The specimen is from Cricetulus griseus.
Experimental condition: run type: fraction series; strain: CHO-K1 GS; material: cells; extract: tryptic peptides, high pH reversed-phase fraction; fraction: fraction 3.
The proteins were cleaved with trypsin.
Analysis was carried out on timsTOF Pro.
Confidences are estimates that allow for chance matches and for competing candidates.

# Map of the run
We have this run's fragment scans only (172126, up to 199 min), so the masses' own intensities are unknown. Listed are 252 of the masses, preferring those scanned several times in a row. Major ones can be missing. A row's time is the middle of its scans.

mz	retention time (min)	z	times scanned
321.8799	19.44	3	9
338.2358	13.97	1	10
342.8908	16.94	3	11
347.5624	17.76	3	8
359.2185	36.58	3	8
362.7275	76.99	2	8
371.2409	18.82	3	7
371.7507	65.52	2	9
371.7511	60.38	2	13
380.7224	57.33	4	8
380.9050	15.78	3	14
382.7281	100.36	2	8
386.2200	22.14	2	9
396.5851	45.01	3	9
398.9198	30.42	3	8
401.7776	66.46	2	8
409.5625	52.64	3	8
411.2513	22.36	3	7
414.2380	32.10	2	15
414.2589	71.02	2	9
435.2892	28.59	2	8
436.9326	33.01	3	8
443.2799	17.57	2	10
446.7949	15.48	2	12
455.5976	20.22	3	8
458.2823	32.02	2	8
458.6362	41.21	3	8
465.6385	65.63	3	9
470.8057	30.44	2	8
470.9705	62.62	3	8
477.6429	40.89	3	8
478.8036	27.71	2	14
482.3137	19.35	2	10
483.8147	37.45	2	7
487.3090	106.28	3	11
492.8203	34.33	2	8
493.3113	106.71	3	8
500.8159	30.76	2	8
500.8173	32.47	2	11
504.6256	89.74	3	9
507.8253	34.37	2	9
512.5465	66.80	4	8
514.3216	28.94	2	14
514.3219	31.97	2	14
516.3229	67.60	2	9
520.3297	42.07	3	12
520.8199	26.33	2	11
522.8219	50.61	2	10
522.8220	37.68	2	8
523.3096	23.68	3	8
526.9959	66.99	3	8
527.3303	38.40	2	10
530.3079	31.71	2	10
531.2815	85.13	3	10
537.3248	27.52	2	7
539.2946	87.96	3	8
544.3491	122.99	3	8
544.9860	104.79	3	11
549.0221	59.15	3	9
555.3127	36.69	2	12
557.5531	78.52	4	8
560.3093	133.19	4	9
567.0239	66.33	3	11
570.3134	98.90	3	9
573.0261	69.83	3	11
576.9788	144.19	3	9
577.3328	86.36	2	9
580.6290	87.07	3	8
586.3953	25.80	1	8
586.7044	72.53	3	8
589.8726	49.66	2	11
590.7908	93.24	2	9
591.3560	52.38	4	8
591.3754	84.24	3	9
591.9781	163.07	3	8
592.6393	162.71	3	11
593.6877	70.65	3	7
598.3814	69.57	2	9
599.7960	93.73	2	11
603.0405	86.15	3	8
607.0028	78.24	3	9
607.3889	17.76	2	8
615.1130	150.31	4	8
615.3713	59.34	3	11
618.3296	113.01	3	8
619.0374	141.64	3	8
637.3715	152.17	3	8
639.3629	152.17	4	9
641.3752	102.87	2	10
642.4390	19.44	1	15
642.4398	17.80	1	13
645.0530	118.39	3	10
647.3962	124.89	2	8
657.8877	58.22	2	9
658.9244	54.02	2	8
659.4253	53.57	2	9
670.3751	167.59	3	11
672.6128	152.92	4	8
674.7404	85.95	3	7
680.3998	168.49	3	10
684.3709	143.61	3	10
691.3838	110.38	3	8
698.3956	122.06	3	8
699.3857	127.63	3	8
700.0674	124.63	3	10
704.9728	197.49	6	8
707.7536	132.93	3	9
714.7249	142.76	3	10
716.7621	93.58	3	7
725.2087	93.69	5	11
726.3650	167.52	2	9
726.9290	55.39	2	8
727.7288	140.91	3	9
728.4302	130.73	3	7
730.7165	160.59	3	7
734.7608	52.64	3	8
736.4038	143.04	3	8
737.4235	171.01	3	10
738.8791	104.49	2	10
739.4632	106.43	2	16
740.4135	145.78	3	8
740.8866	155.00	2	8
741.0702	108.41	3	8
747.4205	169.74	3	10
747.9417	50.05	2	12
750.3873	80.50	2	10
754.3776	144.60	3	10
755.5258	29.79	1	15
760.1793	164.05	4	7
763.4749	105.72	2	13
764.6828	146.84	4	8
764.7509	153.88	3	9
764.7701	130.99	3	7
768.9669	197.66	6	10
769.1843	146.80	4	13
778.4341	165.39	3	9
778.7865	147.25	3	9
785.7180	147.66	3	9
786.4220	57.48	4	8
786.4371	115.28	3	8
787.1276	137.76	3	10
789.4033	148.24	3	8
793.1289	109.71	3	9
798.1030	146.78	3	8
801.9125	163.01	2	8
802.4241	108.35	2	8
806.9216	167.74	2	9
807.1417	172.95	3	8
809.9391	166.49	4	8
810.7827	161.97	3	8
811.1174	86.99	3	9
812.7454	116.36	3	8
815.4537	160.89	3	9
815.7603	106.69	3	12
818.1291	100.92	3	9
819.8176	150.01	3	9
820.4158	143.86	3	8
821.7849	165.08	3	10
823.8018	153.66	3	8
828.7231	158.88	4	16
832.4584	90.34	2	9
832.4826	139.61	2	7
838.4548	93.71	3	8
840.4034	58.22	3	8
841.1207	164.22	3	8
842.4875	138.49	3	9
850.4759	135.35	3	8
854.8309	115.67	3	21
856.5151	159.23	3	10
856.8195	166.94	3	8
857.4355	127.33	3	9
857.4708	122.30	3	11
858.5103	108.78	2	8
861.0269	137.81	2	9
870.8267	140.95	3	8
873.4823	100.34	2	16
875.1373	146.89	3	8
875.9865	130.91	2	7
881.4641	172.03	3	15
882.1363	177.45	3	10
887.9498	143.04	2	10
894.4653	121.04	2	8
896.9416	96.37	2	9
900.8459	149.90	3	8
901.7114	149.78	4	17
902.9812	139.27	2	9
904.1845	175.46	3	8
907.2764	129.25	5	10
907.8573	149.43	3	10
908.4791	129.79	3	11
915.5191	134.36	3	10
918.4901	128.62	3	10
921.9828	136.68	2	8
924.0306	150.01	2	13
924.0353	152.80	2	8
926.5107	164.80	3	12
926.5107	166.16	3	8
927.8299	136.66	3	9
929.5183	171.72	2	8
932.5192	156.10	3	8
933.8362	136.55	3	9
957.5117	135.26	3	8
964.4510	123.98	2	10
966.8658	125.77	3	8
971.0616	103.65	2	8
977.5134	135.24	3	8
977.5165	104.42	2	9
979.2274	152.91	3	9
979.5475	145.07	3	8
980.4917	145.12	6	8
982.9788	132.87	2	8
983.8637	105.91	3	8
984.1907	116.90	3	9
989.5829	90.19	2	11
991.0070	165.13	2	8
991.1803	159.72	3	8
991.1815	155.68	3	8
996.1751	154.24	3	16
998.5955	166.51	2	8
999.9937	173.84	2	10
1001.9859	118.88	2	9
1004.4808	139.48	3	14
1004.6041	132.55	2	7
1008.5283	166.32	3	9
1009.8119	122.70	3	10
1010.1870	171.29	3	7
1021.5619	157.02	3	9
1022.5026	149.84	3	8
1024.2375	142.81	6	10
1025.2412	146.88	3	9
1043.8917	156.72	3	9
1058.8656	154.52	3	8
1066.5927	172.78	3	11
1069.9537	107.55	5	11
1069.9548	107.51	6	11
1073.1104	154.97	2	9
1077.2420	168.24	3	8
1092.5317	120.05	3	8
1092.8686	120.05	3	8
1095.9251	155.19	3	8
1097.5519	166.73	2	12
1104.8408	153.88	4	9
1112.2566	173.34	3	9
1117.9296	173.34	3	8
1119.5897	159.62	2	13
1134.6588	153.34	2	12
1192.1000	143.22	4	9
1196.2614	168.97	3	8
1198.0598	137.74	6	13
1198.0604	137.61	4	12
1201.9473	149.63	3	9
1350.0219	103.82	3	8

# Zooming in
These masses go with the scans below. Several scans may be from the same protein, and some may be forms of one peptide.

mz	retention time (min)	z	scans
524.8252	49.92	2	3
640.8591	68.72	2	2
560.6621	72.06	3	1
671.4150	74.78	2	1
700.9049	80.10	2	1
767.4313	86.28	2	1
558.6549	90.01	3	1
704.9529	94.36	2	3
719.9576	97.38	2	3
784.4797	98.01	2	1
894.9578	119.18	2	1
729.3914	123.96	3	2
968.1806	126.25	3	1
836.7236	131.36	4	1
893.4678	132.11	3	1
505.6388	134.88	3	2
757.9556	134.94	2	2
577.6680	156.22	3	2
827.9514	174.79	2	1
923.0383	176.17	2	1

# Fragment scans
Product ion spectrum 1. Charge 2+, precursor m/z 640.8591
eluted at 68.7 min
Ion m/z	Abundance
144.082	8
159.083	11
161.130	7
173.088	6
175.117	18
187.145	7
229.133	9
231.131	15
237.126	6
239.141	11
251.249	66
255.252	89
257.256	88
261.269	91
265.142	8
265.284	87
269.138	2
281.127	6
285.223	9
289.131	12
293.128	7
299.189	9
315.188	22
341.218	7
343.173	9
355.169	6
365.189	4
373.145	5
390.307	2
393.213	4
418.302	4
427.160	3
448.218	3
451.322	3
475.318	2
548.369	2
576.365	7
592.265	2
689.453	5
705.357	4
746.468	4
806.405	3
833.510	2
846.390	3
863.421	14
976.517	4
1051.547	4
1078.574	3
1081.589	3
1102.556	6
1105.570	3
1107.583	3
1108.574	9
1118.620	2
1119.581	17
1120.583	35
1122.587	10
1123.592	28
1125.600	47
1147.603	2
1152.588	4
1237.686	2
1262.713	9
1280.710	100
Assigned peaks:
| m/z | ion |
|---|---|
| 175.117 | y(1) +R |
| 448.218 | y(4) +SGE |
| 592.265 | y(6) +GS |
| 705.357 | y(7) +L |
| 806.405 | y(8) +T |
| 863.421 | y(9) +G |
| 418.302 | b(1) +[TMTpro]-L |
| 475.318 | b(2) +G |
| 576.365 | b(3) +T |
| 689.453 | b(4) +L |
| 746.468 | b(5) +G |
| 833.510 | b(6) +S |
| 343.173 | y(3)-H2O |
| 846.390 | y(9)-NH3 |
| 390.307 | a(1) |
| 548.369 | a(3) |
| 1280.710 | precursor |
Call: [TMTpro]-LGTLGSSGER, highly likely
Source protein: Membrane-associated progesterone receptor component 2 isoform X2 (Pgrmc2, A0A8C2MME9)

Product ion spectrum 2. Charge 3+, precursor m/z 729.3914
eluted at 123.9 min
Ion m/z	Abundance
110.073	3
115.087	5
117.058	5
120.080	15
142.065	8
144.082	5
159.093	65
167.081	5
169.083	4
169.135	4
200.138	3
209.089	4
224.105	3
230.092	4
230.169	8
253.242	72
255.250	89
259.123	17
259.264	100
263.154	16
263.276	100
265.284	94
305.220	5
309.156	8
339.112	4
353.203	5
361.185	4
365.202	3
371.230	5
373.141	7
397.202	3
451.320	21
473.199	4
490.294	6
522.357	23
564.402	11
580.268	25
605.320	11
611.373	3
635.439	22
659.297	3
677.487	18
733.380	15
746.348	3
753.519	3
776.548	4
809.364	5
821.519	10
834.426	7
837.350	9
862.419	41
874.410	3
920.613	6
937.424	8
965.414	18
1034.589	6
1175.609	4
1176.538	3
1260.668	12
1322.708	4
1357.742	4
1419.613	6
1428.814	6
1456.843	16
Assigned peaks:
| m/z | ion |
|---|---|
| 451.320 | y(1) +K[TMTpro] |
| 564.402 | y(2) +L |
| 677.487 | y(3) +L |
| 776.548 | y(4) +V |
| 920.613 | y(6) +GS |
| 611.373 | y(9)^2 +PGF |
| 580.268 | b(2) +[TMTpro]-C[Carbamidomethyl]D |
| 837.350 | b(4) +PC[Carbamidomethyl] |
| 965.414 | b(5) +Q |
| 120.080 | Imm-F |
Call: [TMTpro]-C[Carbamidomethyl]DPC[Carbamidomethyl]QPGFGSVLLK[TMTpro], highly likely
Source protein: Dual E2 ubiquitin-conjugating enzyme/E3 ubiquitin-protein ligase BIRC6 (Birc6, A0A9J7GBH6)
Likely co-fragmented peptide: [TMTpro]-ANDQEPC[Carbamidomethyl]GWWLAK[TMTpro] (3+), giving b(2) 490.294, y(2) 522.357, b(3) 605.320, y(3) 635.439, b(4) 733.380, y(4) 821.519, b(5) 862.419

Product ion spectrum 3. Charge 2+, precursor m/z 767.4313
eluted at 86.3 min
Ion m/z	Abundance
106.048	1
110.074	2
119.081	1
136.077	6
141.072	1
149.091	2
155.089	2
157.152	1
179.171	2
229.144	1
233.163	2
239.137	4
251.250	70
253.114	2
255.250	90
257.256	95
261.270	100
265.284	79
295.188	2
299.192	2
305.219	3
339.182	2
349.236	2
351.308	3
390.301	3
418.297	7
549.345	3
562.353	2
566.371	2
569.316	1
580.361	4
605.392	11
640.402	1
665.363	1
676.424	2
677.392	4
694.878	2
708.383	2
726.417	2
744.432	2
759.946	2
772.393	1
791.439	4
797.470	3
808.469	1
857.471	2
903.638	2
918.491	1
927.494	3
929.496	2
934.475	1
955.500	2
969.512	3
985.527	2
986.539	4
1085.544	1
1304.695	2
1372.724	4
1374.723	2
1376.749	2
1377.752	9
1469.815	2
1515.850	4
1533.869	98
Assigned peaks:
| m/z | ion |
|---|---|
| 580.361 | y(2) +EK[TMTpro] |
| 857.471 | y(4) +NY |
| 985.527 | y(5) +Q |
| 418.297 | b(1) +[TMTpro]-L |
| 549.345 | b(2) +M |
| 677.392 | b(3) +Q |
| 791.439 | b(4) +N |
| 562.353 | y(2)-H2O |
| 390.301 | a(1) |
| 136.077 | Imm-Y |
Call: [TMTpro]-LMQNYEK[TMTpro], highly likely
Source protein: ATP-dependent RNA helicase (Ddx10, G3HFP5)

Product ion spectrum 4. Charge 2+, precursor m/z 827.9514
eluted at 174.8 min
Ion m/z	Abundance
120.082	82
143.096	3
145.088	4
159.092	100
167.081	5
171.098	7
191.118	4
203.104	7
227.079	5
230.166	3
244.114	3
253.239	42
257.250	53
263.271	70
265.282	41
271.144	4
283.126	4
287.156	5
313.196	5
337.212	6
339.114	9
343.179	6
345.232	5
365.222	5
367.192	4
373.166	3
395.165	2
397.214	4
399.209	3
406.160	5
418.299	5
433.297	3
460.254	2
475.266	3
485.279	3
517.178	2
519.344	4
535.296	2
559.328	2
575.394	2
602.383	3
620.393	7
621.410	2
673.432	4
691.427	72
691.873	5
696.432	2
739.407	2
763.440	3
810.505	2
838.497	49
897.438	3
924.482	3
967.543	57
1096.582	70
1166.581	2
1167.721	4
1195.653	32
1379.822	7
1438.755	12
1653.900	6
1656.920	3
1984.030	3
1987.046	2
Assigned peaks:
| m/z | ion |
|---|---|
| 460.254 | y(4) |
| 559.328 | y(5) +V |
| 418.299 | b(1) +[TMTpro]-L |
| 519.344 | b(2) +T |
| 620.393 | b(3) +T |
| 691.427 | b(4) +A |
| 838.497 | b(5) +F |
| 967.543 | b(6) +E |
| 1096.582 | b(7) +E |
| 1195.653 | b(8) +V |
| 1438.755 | b(10) +WG |
| 602.383 | b(3)-H2O |
| 810.505 | a(5) |
| 203.104 | internal-TT |
| 343.179 | internal-VWG |
| 406.160 | internal-FEE |
| 120.082 | Imm-F |
| 159.092 | Imm-W |
Call: [TMTpro]-LTTAFEEVWGVV, almost certain
Source protein: 18S rRNA (pseudouridine(1248)-N1)-methyltransferase (Emg1, G3GUQ7)

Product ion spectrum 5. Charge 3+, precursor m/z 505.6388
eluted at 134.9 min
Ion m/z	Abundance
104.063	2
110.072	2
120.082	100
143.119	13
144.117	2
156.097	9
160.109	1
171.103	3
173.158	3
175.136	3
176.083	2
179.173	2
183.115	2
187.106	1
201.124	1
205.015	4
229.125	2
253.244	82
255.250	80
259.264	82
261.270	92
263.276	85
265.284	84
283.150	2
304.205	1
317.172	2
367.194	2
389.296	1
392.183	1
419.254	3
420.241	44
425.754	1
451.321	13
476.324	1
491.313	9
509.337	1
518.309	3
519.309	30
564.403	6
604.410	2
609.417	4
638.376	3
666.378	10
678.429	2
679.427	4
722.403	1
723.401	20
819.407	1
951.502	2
Assigned peaks:
| m/z | ion |
|---|---|
| 451.321 | y(1) +K[TMTpro] |
| 564.403 | y(2) +L |
| 679.427 | y(3) +D |
| 420.241 | b(1) +[TMTpro]-D |
| 519.309 | b(2) +V |
| 666.378 | b(3) +F |
| 723.401 | b(4) +G |
| 951.502 | b(6) +LD |
| 491.313 | a(2) |
| 638.376 | a(3) |
| 120.082 | Imm-F |
Call: [TMTpro]-DVFGLDLK[TMTpro], almost certain
Source protein: ATP-dependent RNA helicase (Ddx10, G3HFP5)

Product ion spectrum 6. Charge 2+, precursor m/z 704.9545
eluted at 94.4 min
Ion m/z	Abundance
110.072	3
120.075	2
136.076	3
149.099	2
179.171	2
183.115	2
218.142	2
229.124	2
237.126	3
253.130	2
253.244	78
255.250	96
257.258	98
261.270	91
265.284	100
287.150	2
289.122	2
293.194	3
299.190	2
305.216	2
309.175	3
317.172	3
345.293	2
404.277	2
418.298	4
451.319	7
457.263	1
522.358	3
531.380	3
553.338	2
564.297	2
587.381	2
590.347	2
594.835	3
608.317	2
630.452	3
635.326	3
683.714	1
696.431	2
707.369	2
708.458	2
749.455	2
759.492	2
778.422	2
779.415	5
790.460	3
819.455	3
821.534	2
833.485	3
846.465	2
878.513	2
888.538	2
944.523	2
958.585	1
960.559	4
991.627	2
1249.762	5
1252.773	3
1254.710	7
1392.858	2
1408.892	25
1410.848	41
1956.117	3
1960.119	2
Assigned peaks:
| m/z | ion |
|---|---|
| 451.319 | y(1) +K[TMTpro] |
| 522.358 | y(2) +A |
| 878.513 | y(5) +VEQ |
| 418.298 | b(1) +[TMTpro]-L |
| 531.380 | b(2) +L |
| 630.452 | b(3) +V |
| 759.492 | b(4) +E |
| 958.585 | b(6) +QA |
| 696.431 | precursor-NH3^2 |
| 1408.892 | precursor |
| 305.216 | cleaved tag |
Call: [TMTpro]-LLVEQAK[TMTpro], about even / [TMTpro]-LIVEQAK[TMTpro], less likely
Source protein: Dual E2 ubiquitin-conjugating enzyme/E3 ubiquitin-protein ligase BIRC6 (Birc6, A0A9J7GBH6)

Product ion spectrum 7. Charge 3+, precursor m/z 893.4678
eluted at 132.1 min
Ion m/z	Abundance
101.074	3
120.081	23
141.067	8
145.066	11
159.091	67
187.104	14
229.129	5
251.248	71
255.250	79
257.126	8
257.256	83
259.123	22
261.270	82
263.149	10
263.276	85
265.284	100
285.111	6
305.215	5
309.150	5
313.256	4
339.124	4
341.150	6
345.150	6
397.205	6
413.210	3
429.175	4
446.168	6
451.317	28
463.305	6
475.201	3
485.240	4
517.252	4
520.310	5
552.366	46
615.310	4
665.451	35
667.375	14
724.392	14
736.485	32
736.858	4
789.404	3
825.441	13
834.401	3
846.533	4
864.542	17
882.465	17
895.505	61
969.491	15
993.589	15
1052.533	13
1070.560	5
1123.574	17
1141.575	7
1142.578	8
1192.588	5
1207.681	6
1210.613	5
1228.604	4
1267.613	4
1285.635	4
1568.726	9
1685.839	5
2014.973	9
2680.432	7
Assigned peaks:
| m/z | ion |
|---|---|
| 451.317 | y(1) +K[TMTpro] |
| 552.366 | y(2) +T |
| 665.451 | y(3) +L |
| 736.485 | y(4) +A |
| 864.542 | y(5) +Q |
| 993.589 | y(6) +E |
| 1207.681 | y(8) +DV |
| 520.310 | b(3) +[TMTpro]-GTG |
| 667.375 | b(4) +F |
| 724.392 | b(5) +G |
| 825.441 | b(6) +T |
| 882.465 | b(7) +G |
| 969.491 | b(8) +S |
| 1070.560 | b(9) +T |
| 1141.575 | b(10) +A |
| 1228.604 | b(11) +S |
| 1285.635 | b(12) +G |
| 846.533 | y(5)-H2O |
| 1052.533 | b(9)-H2O |
| 1123.574 | b(10)-H2O |
| 1210.613 | b(11)-H2O |
| 1267.613 | b(12)-H2O |
| 1568.726 | b(14)-H2O |
| 446.168 | internal-SGWD |
| 120.081 | Imm-F |
| 159.091 | Imm-W |
| 305.215 | cleaved tag |
| 1142.578 | b(10)+i |
Call: [TMTpro]-GTGFGTGSTASGWDVEQALTK[TMTpro], almost certain
Source protein: Dual E2 ubiquitin-conjugating enzyme/E3 ubiquitin-protein ligase BIRC6 (Birc6, A0A9J7GBH6)

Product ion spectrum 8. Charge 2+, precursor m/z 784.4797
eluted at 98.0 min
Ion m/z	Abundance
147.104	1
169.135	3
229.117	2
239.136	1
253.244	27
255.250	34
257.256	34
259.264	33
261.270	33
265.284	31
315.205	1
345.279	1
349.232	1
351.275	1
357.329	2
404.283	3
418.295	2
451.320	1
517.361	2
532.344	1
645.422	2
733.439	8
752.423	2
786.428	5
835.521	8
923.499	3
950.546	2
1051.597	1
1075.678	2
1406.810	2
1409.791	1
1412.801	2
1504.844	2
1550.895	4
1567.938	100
Assigned peaks:
| m/z | ion |
|---|---|
| 451.320 | y(1) +K[TMTpro] |
| 835.521 | y(5) |
| 950.546 | y(6) +D |
| 1051.597 | y(7) +T |
| 404.283 | b(1) +[TMTpro]-V |
| 733.439 | b(4) +ITD |
Call: [TMTpro]-VITDPSLSK[TMTpro], highly likely
Source protein: Dual E2 ubiquitin-conjugating enzyme/E3 ubiquitin-protein ligase BIRC6 (Birc6, A0A9J7GBH6)

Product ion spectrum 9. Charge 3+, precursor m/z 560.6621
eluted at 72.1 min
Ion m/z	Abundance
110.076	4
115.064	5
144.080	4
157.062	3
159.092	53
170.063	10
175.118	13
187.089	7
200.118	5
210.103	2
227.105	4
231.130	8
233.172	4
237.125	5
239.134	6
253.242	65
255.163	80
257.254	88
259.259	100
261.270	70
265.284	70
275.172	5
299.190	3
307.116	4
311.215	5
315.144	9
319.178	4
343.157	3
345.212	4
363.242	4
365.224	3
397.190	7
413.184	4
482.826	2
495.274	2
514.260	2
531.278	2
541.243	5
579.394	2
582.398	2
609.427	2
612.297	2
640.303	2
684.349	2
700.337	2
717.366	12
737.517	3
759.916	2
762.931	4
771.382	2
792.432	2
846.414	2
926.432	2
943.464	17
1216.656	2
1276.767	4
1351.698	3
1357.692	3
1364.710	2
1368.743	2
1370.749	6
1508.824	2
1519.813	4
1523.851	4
Assigned peaks:
| m/z | ion |
|---|---|
| 175.118 | y(1) +R |
| 531.278 | y(4) +QVE |
| 717.366 | y(5) +W |
| 846.414 | y(6) +E |
| 943.464 | y(7) +P |
| 737.517 | b(1) +[TMTpro]-K[TMTpro] |
| 514.260 | y(4)-NH3 |
| 700.337 | y(5)-NH3 |
| 926.432 | y(7)-NH3 |
| 159.092 | Imm-W |
Call: [TMTpro]-K[TMTpro]PEWQVER, highly likely
Source protein: ATP-dependent RNA helicase (Ddx10, G3HFP5)

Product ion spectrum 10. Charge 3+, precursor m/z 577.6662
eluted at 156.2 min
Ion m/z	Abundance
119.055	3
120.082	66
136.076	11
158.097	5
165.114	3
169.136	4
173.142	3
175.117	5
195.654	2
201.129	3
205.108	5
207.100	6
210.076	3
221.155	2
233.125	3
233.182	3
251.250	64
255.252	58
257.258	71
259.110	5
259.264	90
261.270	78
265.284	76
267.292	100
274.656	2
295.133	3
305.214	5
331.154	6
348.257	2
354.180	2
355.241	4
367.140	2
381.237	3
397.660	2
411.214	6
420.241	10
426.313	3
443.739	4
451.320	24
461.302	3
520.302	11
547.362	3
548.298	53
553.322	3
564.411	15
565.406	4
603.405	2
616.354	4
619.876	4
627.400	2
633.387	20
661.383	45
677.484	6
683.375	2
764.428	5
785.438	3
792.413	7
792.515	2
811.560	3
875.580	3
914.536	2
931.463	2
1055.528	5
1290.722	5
Assigned peaks:
| m/z | ion |
|---|---|
| 451.320 | y(1) +K[TMTpro] |
| 564.411 | y(2) +L |
| 677.484 | y(3) +L |
| 792.515 | y(4) +D |
| 420.241 | b(1) +[TMTpro]-D |
| 548.298 | b(2) +Q |
| 661.383 | b(3) +L |
| 520.302 | a(2) |
| 633.387 | a(3) |
| 120.082 | Imm-F |
| 305.214 | cleaved tag |
Call: [TMTpro]-DQLMFDLLK[TMTpro], highly likely
Source protein: Dual E2 ubiquitin-conjugating enzyme/E3 ubiquitin-protein ligase BIRC6 (Birc6, A0A9J7GBH6)

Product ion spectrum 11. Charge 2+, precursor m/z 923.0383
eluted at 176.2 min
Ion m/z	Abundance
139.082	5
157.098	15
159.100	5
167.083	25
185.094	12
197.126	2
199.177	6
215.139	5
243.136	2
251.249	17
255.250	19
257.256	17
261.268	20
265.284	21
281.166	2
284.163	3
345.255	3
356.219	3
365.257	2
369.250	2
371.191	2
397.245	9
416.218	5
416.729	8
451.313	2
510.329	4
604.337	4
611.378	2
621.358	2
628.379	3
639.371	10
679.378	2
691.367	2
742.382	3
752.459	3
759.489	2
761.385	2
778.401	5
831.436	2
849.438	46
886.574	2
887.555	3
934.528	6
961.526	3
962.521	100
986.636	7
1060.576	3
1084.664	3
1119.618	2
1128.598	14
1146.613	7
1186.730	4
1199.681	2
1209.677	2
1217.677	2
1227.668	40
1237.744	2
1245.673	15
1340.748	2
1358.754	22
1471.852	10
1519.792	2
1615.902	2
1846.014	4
Assigned peaks:
| m/z | ion |
|---|---|
| 604.337 | b(3) +[TMTpro]-GQN |
| 691.367 | b(4) +S |
| 778.401 | b(5) +S |
| 849.438 | b(6) +A |
| 962.521 | b(7) +L |
| 1146.613 | b(9) +PS |
| 1245.673 | b(10) +V |
| 1358.754 | b(11) +L |
| 1471.852 | b(12) +L |
| 356.219 | y(3)-H2O |
| 831.436 | b(6)-H2O |
| 1128.598 | b(9)-H2O |
| 1227.668 | b(10)-H2O |
| 1340.748 | b(11)-H2O |
| 934.528 | a(7) |
| 1217.677 | a(10) |
| 157.098 | internal-PS-CO |
| 167.083 | internal-PS-H2O |
| 185.094 | internal-PS |
| 215.139 | internal-LE-CO |
| 243.136 | internal-LE |
| 397.245 | internal-LPSV |
| 510.329 | internal-PSVLL |
| 639.371 | internal-PSVLLE |
Call: [TMTpro]-GQNSSALPSVLLELL, almost certain
Source protein: Dual E2 ubiquitin-conjugating enzyme/E3 ubiquitin-protein ligase BIRC6 (Birc6, A0A9J7GBH6)

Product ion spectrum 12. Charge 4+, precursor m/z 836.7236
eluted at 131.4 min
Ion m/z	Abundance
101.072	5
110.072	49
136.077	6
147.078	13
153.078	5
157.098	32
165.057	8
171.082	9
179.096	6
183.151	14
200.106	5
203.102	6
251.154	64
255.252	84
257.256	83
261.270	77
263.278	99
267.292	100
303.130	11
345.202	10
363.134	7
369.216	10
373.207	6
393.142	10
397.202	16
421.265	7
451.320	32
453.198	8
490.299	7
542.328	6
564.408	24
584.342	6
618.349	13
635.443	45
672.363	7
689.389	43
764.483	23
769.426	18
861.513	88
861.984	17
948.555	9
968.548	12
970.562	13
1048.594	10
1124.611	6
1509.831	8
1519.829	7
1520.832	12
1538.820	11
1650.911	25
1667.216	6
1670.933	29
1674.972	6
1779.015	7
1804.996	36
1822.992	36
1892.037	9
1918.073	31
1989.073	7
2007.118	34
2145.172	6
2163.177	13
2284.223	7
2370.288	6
Assigned peaks:
| m/z | ion |
|---|---|
| 451.320 | y(1) +K[TMTpro] |
| 564.408 | y(2) +I |
| 635.443 | y(3) +A |
| 764.483 | y(4) +E |
| 948.555 | y(6) +SP |
| 490.299 | b(2) +[TMTpro]-NA |
| 618.349 | b(3) +Q |
| 689.389 | b(4) +A |
| 970.562 | b(7) +PLA |
| 769.426 | b(12)^2 |
| 1650.911 | b(13) +L |
| 1822.992 | b(15) +AT |
| 968.548 | b(16)^2 +L |
| 2007.118 | b(17) +A |
| 672.363 | b(4)-NH3 |
| 1519.829 | b(12)-H2O |
| 1520.832 | b(12)-NH3 |
| 1804.996 | b(15)-H2O |
| 1918.073 | b(16)-H2O |
| 1989.073 | b(17)-H2O |
| 2163.177 | b(19)-H2O |
| 303.130 | internal-SSQ |
| 373.207 | internal-TLAS |
| 101.072 | Imm-Q |
| 110.072 | Imm-H |
Call: [TMTpro]-NAQAPLALTESHLATLASSSQSPEAIK[TMTpro], highly likely
Source protein: Dual E2 ubiquitin-conjugating enzyme/E3 ubiquitin-protein ligase BIRC6 (Birc6, A0A9J7GBH6)

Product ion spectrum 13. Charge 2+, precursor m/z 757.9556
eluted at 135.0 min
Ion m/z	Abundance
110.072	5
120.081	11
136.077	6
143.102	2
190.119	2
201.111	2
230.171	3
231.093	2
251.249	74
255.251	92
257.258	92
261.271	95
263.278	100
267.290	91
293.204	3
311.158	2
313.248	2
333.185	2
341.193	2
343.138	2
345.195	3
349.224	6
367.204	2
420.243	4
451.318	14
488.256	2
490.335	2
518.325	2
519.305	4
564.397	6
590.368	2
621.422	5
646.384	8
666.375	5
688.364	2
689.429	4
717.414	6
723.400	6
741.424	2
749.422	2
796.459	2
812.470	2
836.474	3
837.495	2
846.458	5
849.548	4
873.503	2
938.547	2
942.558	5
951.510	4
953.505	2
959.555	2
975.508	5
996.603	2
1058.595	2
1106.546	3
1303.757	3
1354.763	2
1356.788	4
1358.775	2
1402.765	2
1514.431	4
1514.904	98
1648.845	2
The same neutral mass as scan 5, at another charge and at about the same time. The peaks in common include that scan's b(1), b(2), b(3), b(4), b(6), y(1) and y(2).
Assigned peaks:
| m/z | ion |
|---|---|
| 451.318 | y(1) +K[TMTpro] |
| 564.397 | y(2) +L |
| 849.548 | y(5) +GLD |
| 996.603 | y(6) +F |
| 420.243 | b(1) +[TMTpro]-D |
| 519.305 | b(2) +V |
| 666.375 | b(3) +F |
| 723.400 | b(4) +G |
| 836.474 | b(5) +L |
| 951.510 | b(6) +D |
| 1514.904 | precursor |
| 120.081 | Imm-F |
Call: [TMTpro]-DVFGLDLK[TMTpro], highly likely
Source protein: ATP-dependent RNA helicase (Ddx10, G3HFP5)

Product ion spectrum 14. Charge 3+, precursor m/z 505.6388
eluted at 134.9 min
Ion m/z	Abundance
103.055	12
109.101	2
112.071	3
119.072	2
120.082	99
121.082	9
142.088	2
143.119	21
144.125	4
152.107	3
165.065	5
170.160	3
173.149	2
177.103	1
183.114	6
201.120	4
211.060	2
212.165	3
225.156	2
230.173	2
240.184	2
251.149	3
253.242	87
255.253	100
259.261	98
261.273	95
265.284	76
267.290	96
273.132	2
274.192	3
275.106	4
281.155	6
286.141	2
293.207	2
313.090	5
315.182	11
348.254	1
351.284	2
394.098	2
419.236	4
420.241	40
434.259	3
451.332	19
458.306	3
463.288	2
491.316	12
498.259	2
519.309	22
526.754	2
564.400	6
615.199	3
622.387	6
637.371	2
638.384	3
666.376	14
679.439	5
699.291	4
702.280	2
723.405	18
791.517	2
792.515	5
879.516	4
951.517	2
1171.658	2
Same precursor as scan 5 and at about the same time. Recurring here: that scan's b(1), b(2), b(3), b(4), b(6), y(2) and y(3).
Assigned peaks:
| m/z | ion |
|---|---|
| 564.400 | y(2) +LK[TMTpro] |
| 679.439 | y(3) +D |
| 792.515 | y(4) +L |
| 420.241 | b(1) +[TMTpro]-D |
| 519.309 | b(2) +V |
| 666.376 | b(3) +F |
| 723.405 | b(4) +G |
| 951.517 | b(6) +LD |
| 274.192 | y(2)-NH3^2 |
| 491.316 | a(2) |
| 638.384 | a(3) |
| 286.141 | internal-GLD |
| 120.082 | Imm-F |
Call: [TMTpro]-DVFGLDLK[TMTpro], almost certain
Source protein: ATP-dependent RNA helicase (Ddx10, G3HFP5)

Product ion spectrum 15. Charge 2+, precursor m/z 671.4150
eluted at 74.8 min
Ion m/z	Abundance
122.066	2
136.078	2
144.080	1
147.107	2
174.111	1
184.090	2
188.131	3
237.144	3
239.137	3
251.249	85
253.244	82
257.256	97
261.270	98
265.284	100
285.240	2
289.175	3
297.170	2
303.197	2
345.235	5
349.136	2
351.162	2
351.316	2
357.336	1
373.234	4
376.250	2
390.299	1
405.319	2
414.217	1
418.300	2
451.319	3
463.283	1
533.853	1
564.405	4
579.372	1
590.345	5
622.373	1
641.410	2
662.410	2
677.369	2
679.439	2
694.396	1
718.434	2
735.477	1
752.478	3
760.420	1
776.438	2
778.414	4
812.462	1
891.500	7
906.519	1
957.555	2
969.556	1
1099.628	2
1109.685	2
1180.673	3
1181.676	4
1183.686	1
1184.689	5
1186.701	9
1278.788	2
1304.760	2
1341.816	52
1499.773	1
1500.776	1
Assigned peaks:
| m/z | ion |
|---|---|
| 451.319 | y(1) +K[TMTpro] |
| 564.405 | y(2) +L |
| 752.478 | y(4) +ST |
| 376.250 | b(1) +[TMTpro]-A |
| 590.345 | b(3) +VD |
| 677.369 | b(4) +S |
| 778.414 | b(5) +T |
| 891.500 | b(6) +L |
| 760.420 | b(5)-H2O |
| 662.410 | precursor-H2O^2 |
| 1341.816 | precursor |
Call: [TMTpro]-AVDSTLK[TMTpro], highly likely
Source protein: Dual E2 ubiquitin-conjugating enzyme/E3 ubiquitin-protein ligase BIRC6 (Birc6, A0A9J7GBH6)

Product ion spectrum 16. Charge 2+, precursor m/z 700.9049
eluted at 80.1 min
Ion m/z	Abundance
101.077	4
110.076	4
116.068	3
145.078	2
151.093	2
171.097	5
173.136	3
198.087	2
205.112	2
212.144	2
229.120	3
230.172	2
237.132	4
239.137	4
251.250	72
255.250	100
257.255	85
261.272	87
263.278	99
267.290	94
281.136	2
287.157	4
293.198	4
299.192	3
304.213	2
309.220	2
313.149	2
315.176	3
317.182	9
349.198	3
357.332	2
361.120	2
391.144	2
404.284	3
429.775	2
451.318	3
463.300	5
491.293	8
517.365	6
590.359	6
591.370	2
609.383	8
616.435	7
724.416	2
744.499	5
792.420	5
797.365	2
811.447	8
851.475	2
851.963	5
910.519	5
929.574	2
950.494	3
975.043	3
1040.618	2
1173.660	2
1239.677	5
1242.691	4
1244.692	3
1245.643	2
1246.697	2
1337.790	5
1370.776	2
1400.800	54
Assigned peaks:
| m/z | ion |
|---|---|
| 451.318 | y(1) +K[TMTpro] |
| 609.383 | y(3) +SA |
| 724.416 | y(4) +D |
| 811.447 | y(5) +S |
| 910.519 | y(6) +V |
| 491.293 | b(1) +[TMTpro]-W |
| 590.359 | b(2) +V |
| 792.420 | b(4) +SD |
| 950.494 | b(6) +SA |
| 591.370 | y(3)-H2O |
| 463.300 | a(1) |
| 1400.800 | precursor |
Call: [TMTpro]-WVSDSAK[TMTpro], highly likely
Source protein: Dual E2 ubiquitin-conjugating enzyme/E3 ubiquitin-protein ligase BIRC6 (Birc6, A0A9J7GBH6)

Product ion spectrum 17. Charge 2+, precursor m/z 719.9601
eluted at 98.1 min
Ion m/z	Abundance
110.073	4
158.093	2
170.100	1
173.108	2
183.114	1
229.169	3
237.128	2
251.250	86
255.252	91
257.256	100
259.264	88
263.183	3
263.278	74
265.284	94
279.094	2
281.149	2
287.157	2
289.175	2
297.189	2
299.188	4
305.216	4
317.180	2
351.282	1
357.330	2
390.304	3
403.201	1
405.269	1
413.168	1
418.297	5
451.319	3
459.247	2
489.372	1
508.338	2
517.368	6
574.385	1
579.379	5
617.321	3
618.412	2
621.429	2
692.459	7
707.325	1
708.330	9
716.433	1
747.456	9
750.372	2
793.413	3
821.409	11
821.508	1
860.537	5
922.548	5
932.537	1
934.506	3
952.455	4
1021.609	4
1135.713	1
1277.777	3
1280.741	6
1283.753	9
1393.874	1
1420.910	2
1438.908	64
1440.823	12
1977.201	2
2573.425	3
Assigned peaks:
| m/z | ion |
|---|---|
| 451.319 | y(1) +K[TMTpro] |
| 579.379 | y(2) +Q |
| 692.459 | y(3) +I |
| 821.508 | y(4) +E |
| 922.548 | y(5) +T |
| 1021.609 | y(6) +V |
| 418.297 | b(1) +[TMTpro]-L |
| 517.368 | b(2) +V |
| 618.412 | b(3) +T |
| 747.456 | b(4) +E |
| 860.537 | b(5) +I |
| 390.304 | a(1) |
| 489.372 | a(2) |
| 1438.908 | precursor |
| 305.216 | cleaved tag |
Call: [TMTpro]-LVTEIQK[TMTpro], highly likely
Source protein: ATP-dependent RNA helicase (Ddx10, G3HFP5)

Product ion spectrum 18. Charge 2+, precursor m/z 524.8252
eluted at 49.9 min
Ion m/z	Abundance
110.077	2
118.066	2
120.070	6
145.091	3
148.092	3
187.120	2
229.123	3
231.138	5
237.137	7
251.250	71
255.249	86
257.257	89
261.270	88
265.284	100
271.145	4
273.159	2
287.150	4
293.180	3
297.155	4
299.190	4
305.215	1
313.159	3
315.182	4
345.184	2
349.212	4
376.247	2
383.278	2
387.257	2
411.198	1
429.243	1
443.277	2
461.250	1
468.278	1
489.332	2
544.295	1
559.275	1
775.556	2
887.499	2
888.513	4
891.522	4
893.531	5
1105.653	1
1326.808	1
Assigned peaks:
| m/z | ion |
|---|---|
| 461.250 | y(4) |
| 376.247 | b(1) +[TMTpro]-A |
| 489.332 | b(2) +I |
| 305.215 | cleaved tag |
Call: [TMTpro]-AIVNTAR, highly likely
Source protein: Dual E2 ubiquitin-conjugating enzyme/E3 ubiquitin-protein ligase BIRC6 (Birc6, A0A9J7GBH6)

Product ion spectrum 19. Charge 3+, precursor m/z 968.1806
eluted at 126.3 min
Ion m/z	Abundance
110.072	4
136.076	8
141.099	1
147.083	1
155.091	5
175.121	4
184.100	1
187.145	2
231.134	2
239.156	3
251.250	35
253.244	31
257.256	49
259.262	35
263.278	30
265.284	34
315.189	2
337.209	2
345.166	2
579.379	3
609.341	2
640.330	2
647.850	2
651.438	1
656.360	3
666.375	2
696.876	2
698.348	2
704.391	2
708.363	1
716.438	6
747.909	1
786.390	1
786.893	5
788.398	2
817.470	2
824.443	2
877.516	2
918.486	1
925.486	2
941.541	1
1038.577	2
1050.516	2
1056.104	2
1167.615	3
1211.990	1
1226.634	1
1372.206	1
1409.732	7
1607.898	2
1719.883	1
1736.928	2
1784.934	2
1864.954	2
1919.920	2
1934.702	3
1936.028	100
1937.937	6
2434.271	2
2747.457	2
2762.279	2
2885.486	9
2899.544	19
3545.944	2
Assigned peaks:
| m/z | ion |
|---|---|
| 579.379 | y(2) +QK[TMTpro] |
| 716.438 | y(3) +H |
| 609.341 | y(7)^2 |
| 1864.954 | y(12) |
| 656.360 | b(3) +[TMTpro]-YST |
| 824.443 | b(5) +PA |
| 925.486 | b(6) +T |
| 1038.577 | b(7) +L |
| 1167.615 | b(8) +E |
| 1409.732 | b(10) +QN |
| 1784.934 | b(13) +YIV |
| 1226.634 | b(18)^2 |
| 941.541 | y(5)-NH3 |
| 110.072 | Imm-H |
| 136.076 | Imm-Y |
Call: [TMTpro]-YSTPATLEQNYIVC[Carbamidomethyl]ELHQK[TMTpro], highly likely
Source protein: ATP-dependent RNA helicase (Ddx10, G3HFP5)

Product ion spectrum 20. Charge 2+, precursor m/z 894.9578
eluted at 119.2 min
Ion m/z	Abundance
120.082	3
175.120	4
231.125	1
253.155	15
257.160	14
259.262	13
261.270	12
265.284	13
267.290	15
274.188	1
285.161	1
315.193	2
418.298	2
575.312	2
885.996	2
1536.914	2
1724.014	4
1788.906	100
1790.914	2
Assigned peaks:
| m/z | ion |
|---|---|
| 175.120 | y(1) +R |
| 274.188 | y(2) +V |
| 575.312 | y(5) +VSD |
| 418.298 | b(1) +[TMTpro]-I |
| 257.160 | y(2)-NH3 |
| 1788.906 | precursor |
| 120.082 | Imm-F |
Call: [TMTpro]-IGTSFSMADVSDVR, highly likely
Source protein: 18S rRNA (pseudouridine(1248)-N1)-methyltransferase (Emg1, G3GUQ7)

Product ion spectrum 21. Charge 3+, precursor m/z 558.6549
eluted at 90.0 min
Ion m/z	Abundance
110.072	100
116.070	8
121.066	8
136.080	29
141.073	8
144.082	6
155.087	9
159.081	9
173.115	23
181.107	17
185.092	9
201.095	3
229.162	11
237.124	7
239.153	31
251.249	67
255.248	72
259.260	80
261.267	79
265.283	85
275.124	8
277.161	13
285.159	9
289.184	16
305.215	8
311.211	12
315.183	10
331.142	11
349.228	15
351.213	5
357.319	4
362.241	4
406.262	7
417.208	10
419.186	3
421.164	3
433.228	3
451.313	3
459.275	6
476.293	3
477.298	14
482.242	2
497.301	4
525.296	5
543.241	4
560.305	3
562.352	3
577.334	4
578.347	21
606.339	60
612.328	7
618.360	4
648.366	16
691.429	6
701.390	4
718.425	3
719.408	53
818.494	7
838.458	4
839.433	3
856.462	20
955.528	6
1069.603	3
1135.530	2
Assigned peaks:
| m/z | ion |
|---|---|
| 577.334 | y(5) |
| 648.366 | y(6) +A |
| 719.408 | y(7) +A |
| 856.462 | y(8) +H |
| 955.528 | y(9) +V |
| 406.262 | b(1) +[TMTpro]-T |
| 477.298 | b(2) +A |
| 606.339 | b(3) +E |
| 818.494 | b(5) +IV |
| 560.305 | y(5)-NH3 |
| 701.390 | y(7)-H2O |
| 838.458 | y(8)-H2O |
| 839.433 | y(8)-NH3 |
| 578.347 | a(3) |
| 110.072 | Imm-H |
| 305.215 | cleaved tag |
Call: [TMTpro]-TAEIVHAATTSLR, almost certain
Source protein: Dual E2 ubiquitin-conjugating enzyme/E3 ubiquitin-protein ligase BIRC6 (Birc6, A0A9J7GBH6)

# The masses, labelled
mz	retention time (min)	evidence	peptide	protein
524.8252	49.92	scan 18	[TMTpro]-AIVNTAR	Birc6
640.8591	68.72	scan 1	[TMTpro]-LGTLGSSGER	Pgrmc2
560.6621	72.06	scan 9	[TMTpro]-K[TMTpro]PEWQVER	Ddx10
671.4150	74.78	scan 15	[TMTpro]-AVDSTLK[TMTpro]	Birc6
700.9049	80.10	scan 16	[TMTpro]-WVSDSAK[TMTpro]	Birc6
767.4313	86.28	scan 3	[TMTpro]-LMQNYEK[TMTpro]	Ddx10
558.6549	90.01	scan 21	[TMTpro]-TAEIVHAATTSLR	Birc6
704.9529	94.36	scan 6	[TMTpro]-LLVEQAK[TMTpro] (I or L uncertain)	Birc6
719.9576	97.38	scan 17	[TMTpro]-LVTEIQK[TMTpro]	Ddx10
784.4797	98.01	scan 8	[TMTpro]-VITDPSLSK[TMTpro]	Birc6
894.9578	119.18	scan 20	[TMTpro]-IGTSFSMADVSDVR	Emg1
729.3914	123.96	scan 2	[TMTpro]-C[Carbamidomethyl]DPC[Carbamidomethyl]QPGFGSVLLK[TMTpro]	Birc6
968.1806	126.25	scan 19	[TMTpro]-YSTPATLEQNYIVC[Carbamidomethyl]ELHQK[TMTpro]	Ddx10
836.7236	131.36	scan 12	[TMTpro]-NAQAPLALTESHLATLASSSQSPEAIK[TMTpro]	Birc6
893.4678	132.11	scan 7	[TMTpro]-GTGFGTGSTASGWDVEQALTK[TMTpro]	Birc6
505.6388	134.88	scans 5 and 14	[TMTpro]-DVFGLDLK[TMTpro]	Ddx10
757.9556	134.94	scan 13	[TMTpro]-DVFGLDLK[TMTpro]	Ddx10
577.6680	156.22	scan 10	[TMTpro]-DQLMFDLLK[TMTpro]	Birc6
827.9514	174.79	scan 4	[TMTpro]-LTTAFEEVWGVV	Emg1
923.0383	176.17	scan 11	[TMTpro]-GQNSSALPSVLLELL	Birc6

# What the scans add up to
- Scans 2, 6, 7, 8, 10, 11, 12, 15, 16, 18 and 21: 11 peptides of Dual E2 ubiquitin-conjugating enzyme/E3 ubiquitin-protein ligase BIRC6 (Birc6, A0A9J7GBH6). These scans cover residues 1428-1441, 2285-2291, 2930-2938, 3131-3137, 3154-3160, 3470-3476, 3612-3638, 4027-4035, 4307-4327, 4365-4379 and 4506-4518 of its 4879 residues.
- Scans 3, 5, 9, 13, 14, 17 and 19: 5 peptides of ATP-dependent RNA helicase (Ddx10, G3HFP5). These scans cover residues 43-50, 56-62, 91-97, 282-300 and 645-652 of its 877 residues.
- Scans 4 and 20: 2 peptides of 18S rRNA (pseudouridine(1248)-N1)-methyltransferase (Emg1, G3GUQ7). These scans cover residues 174-187 and 233-244 of its 244 residues.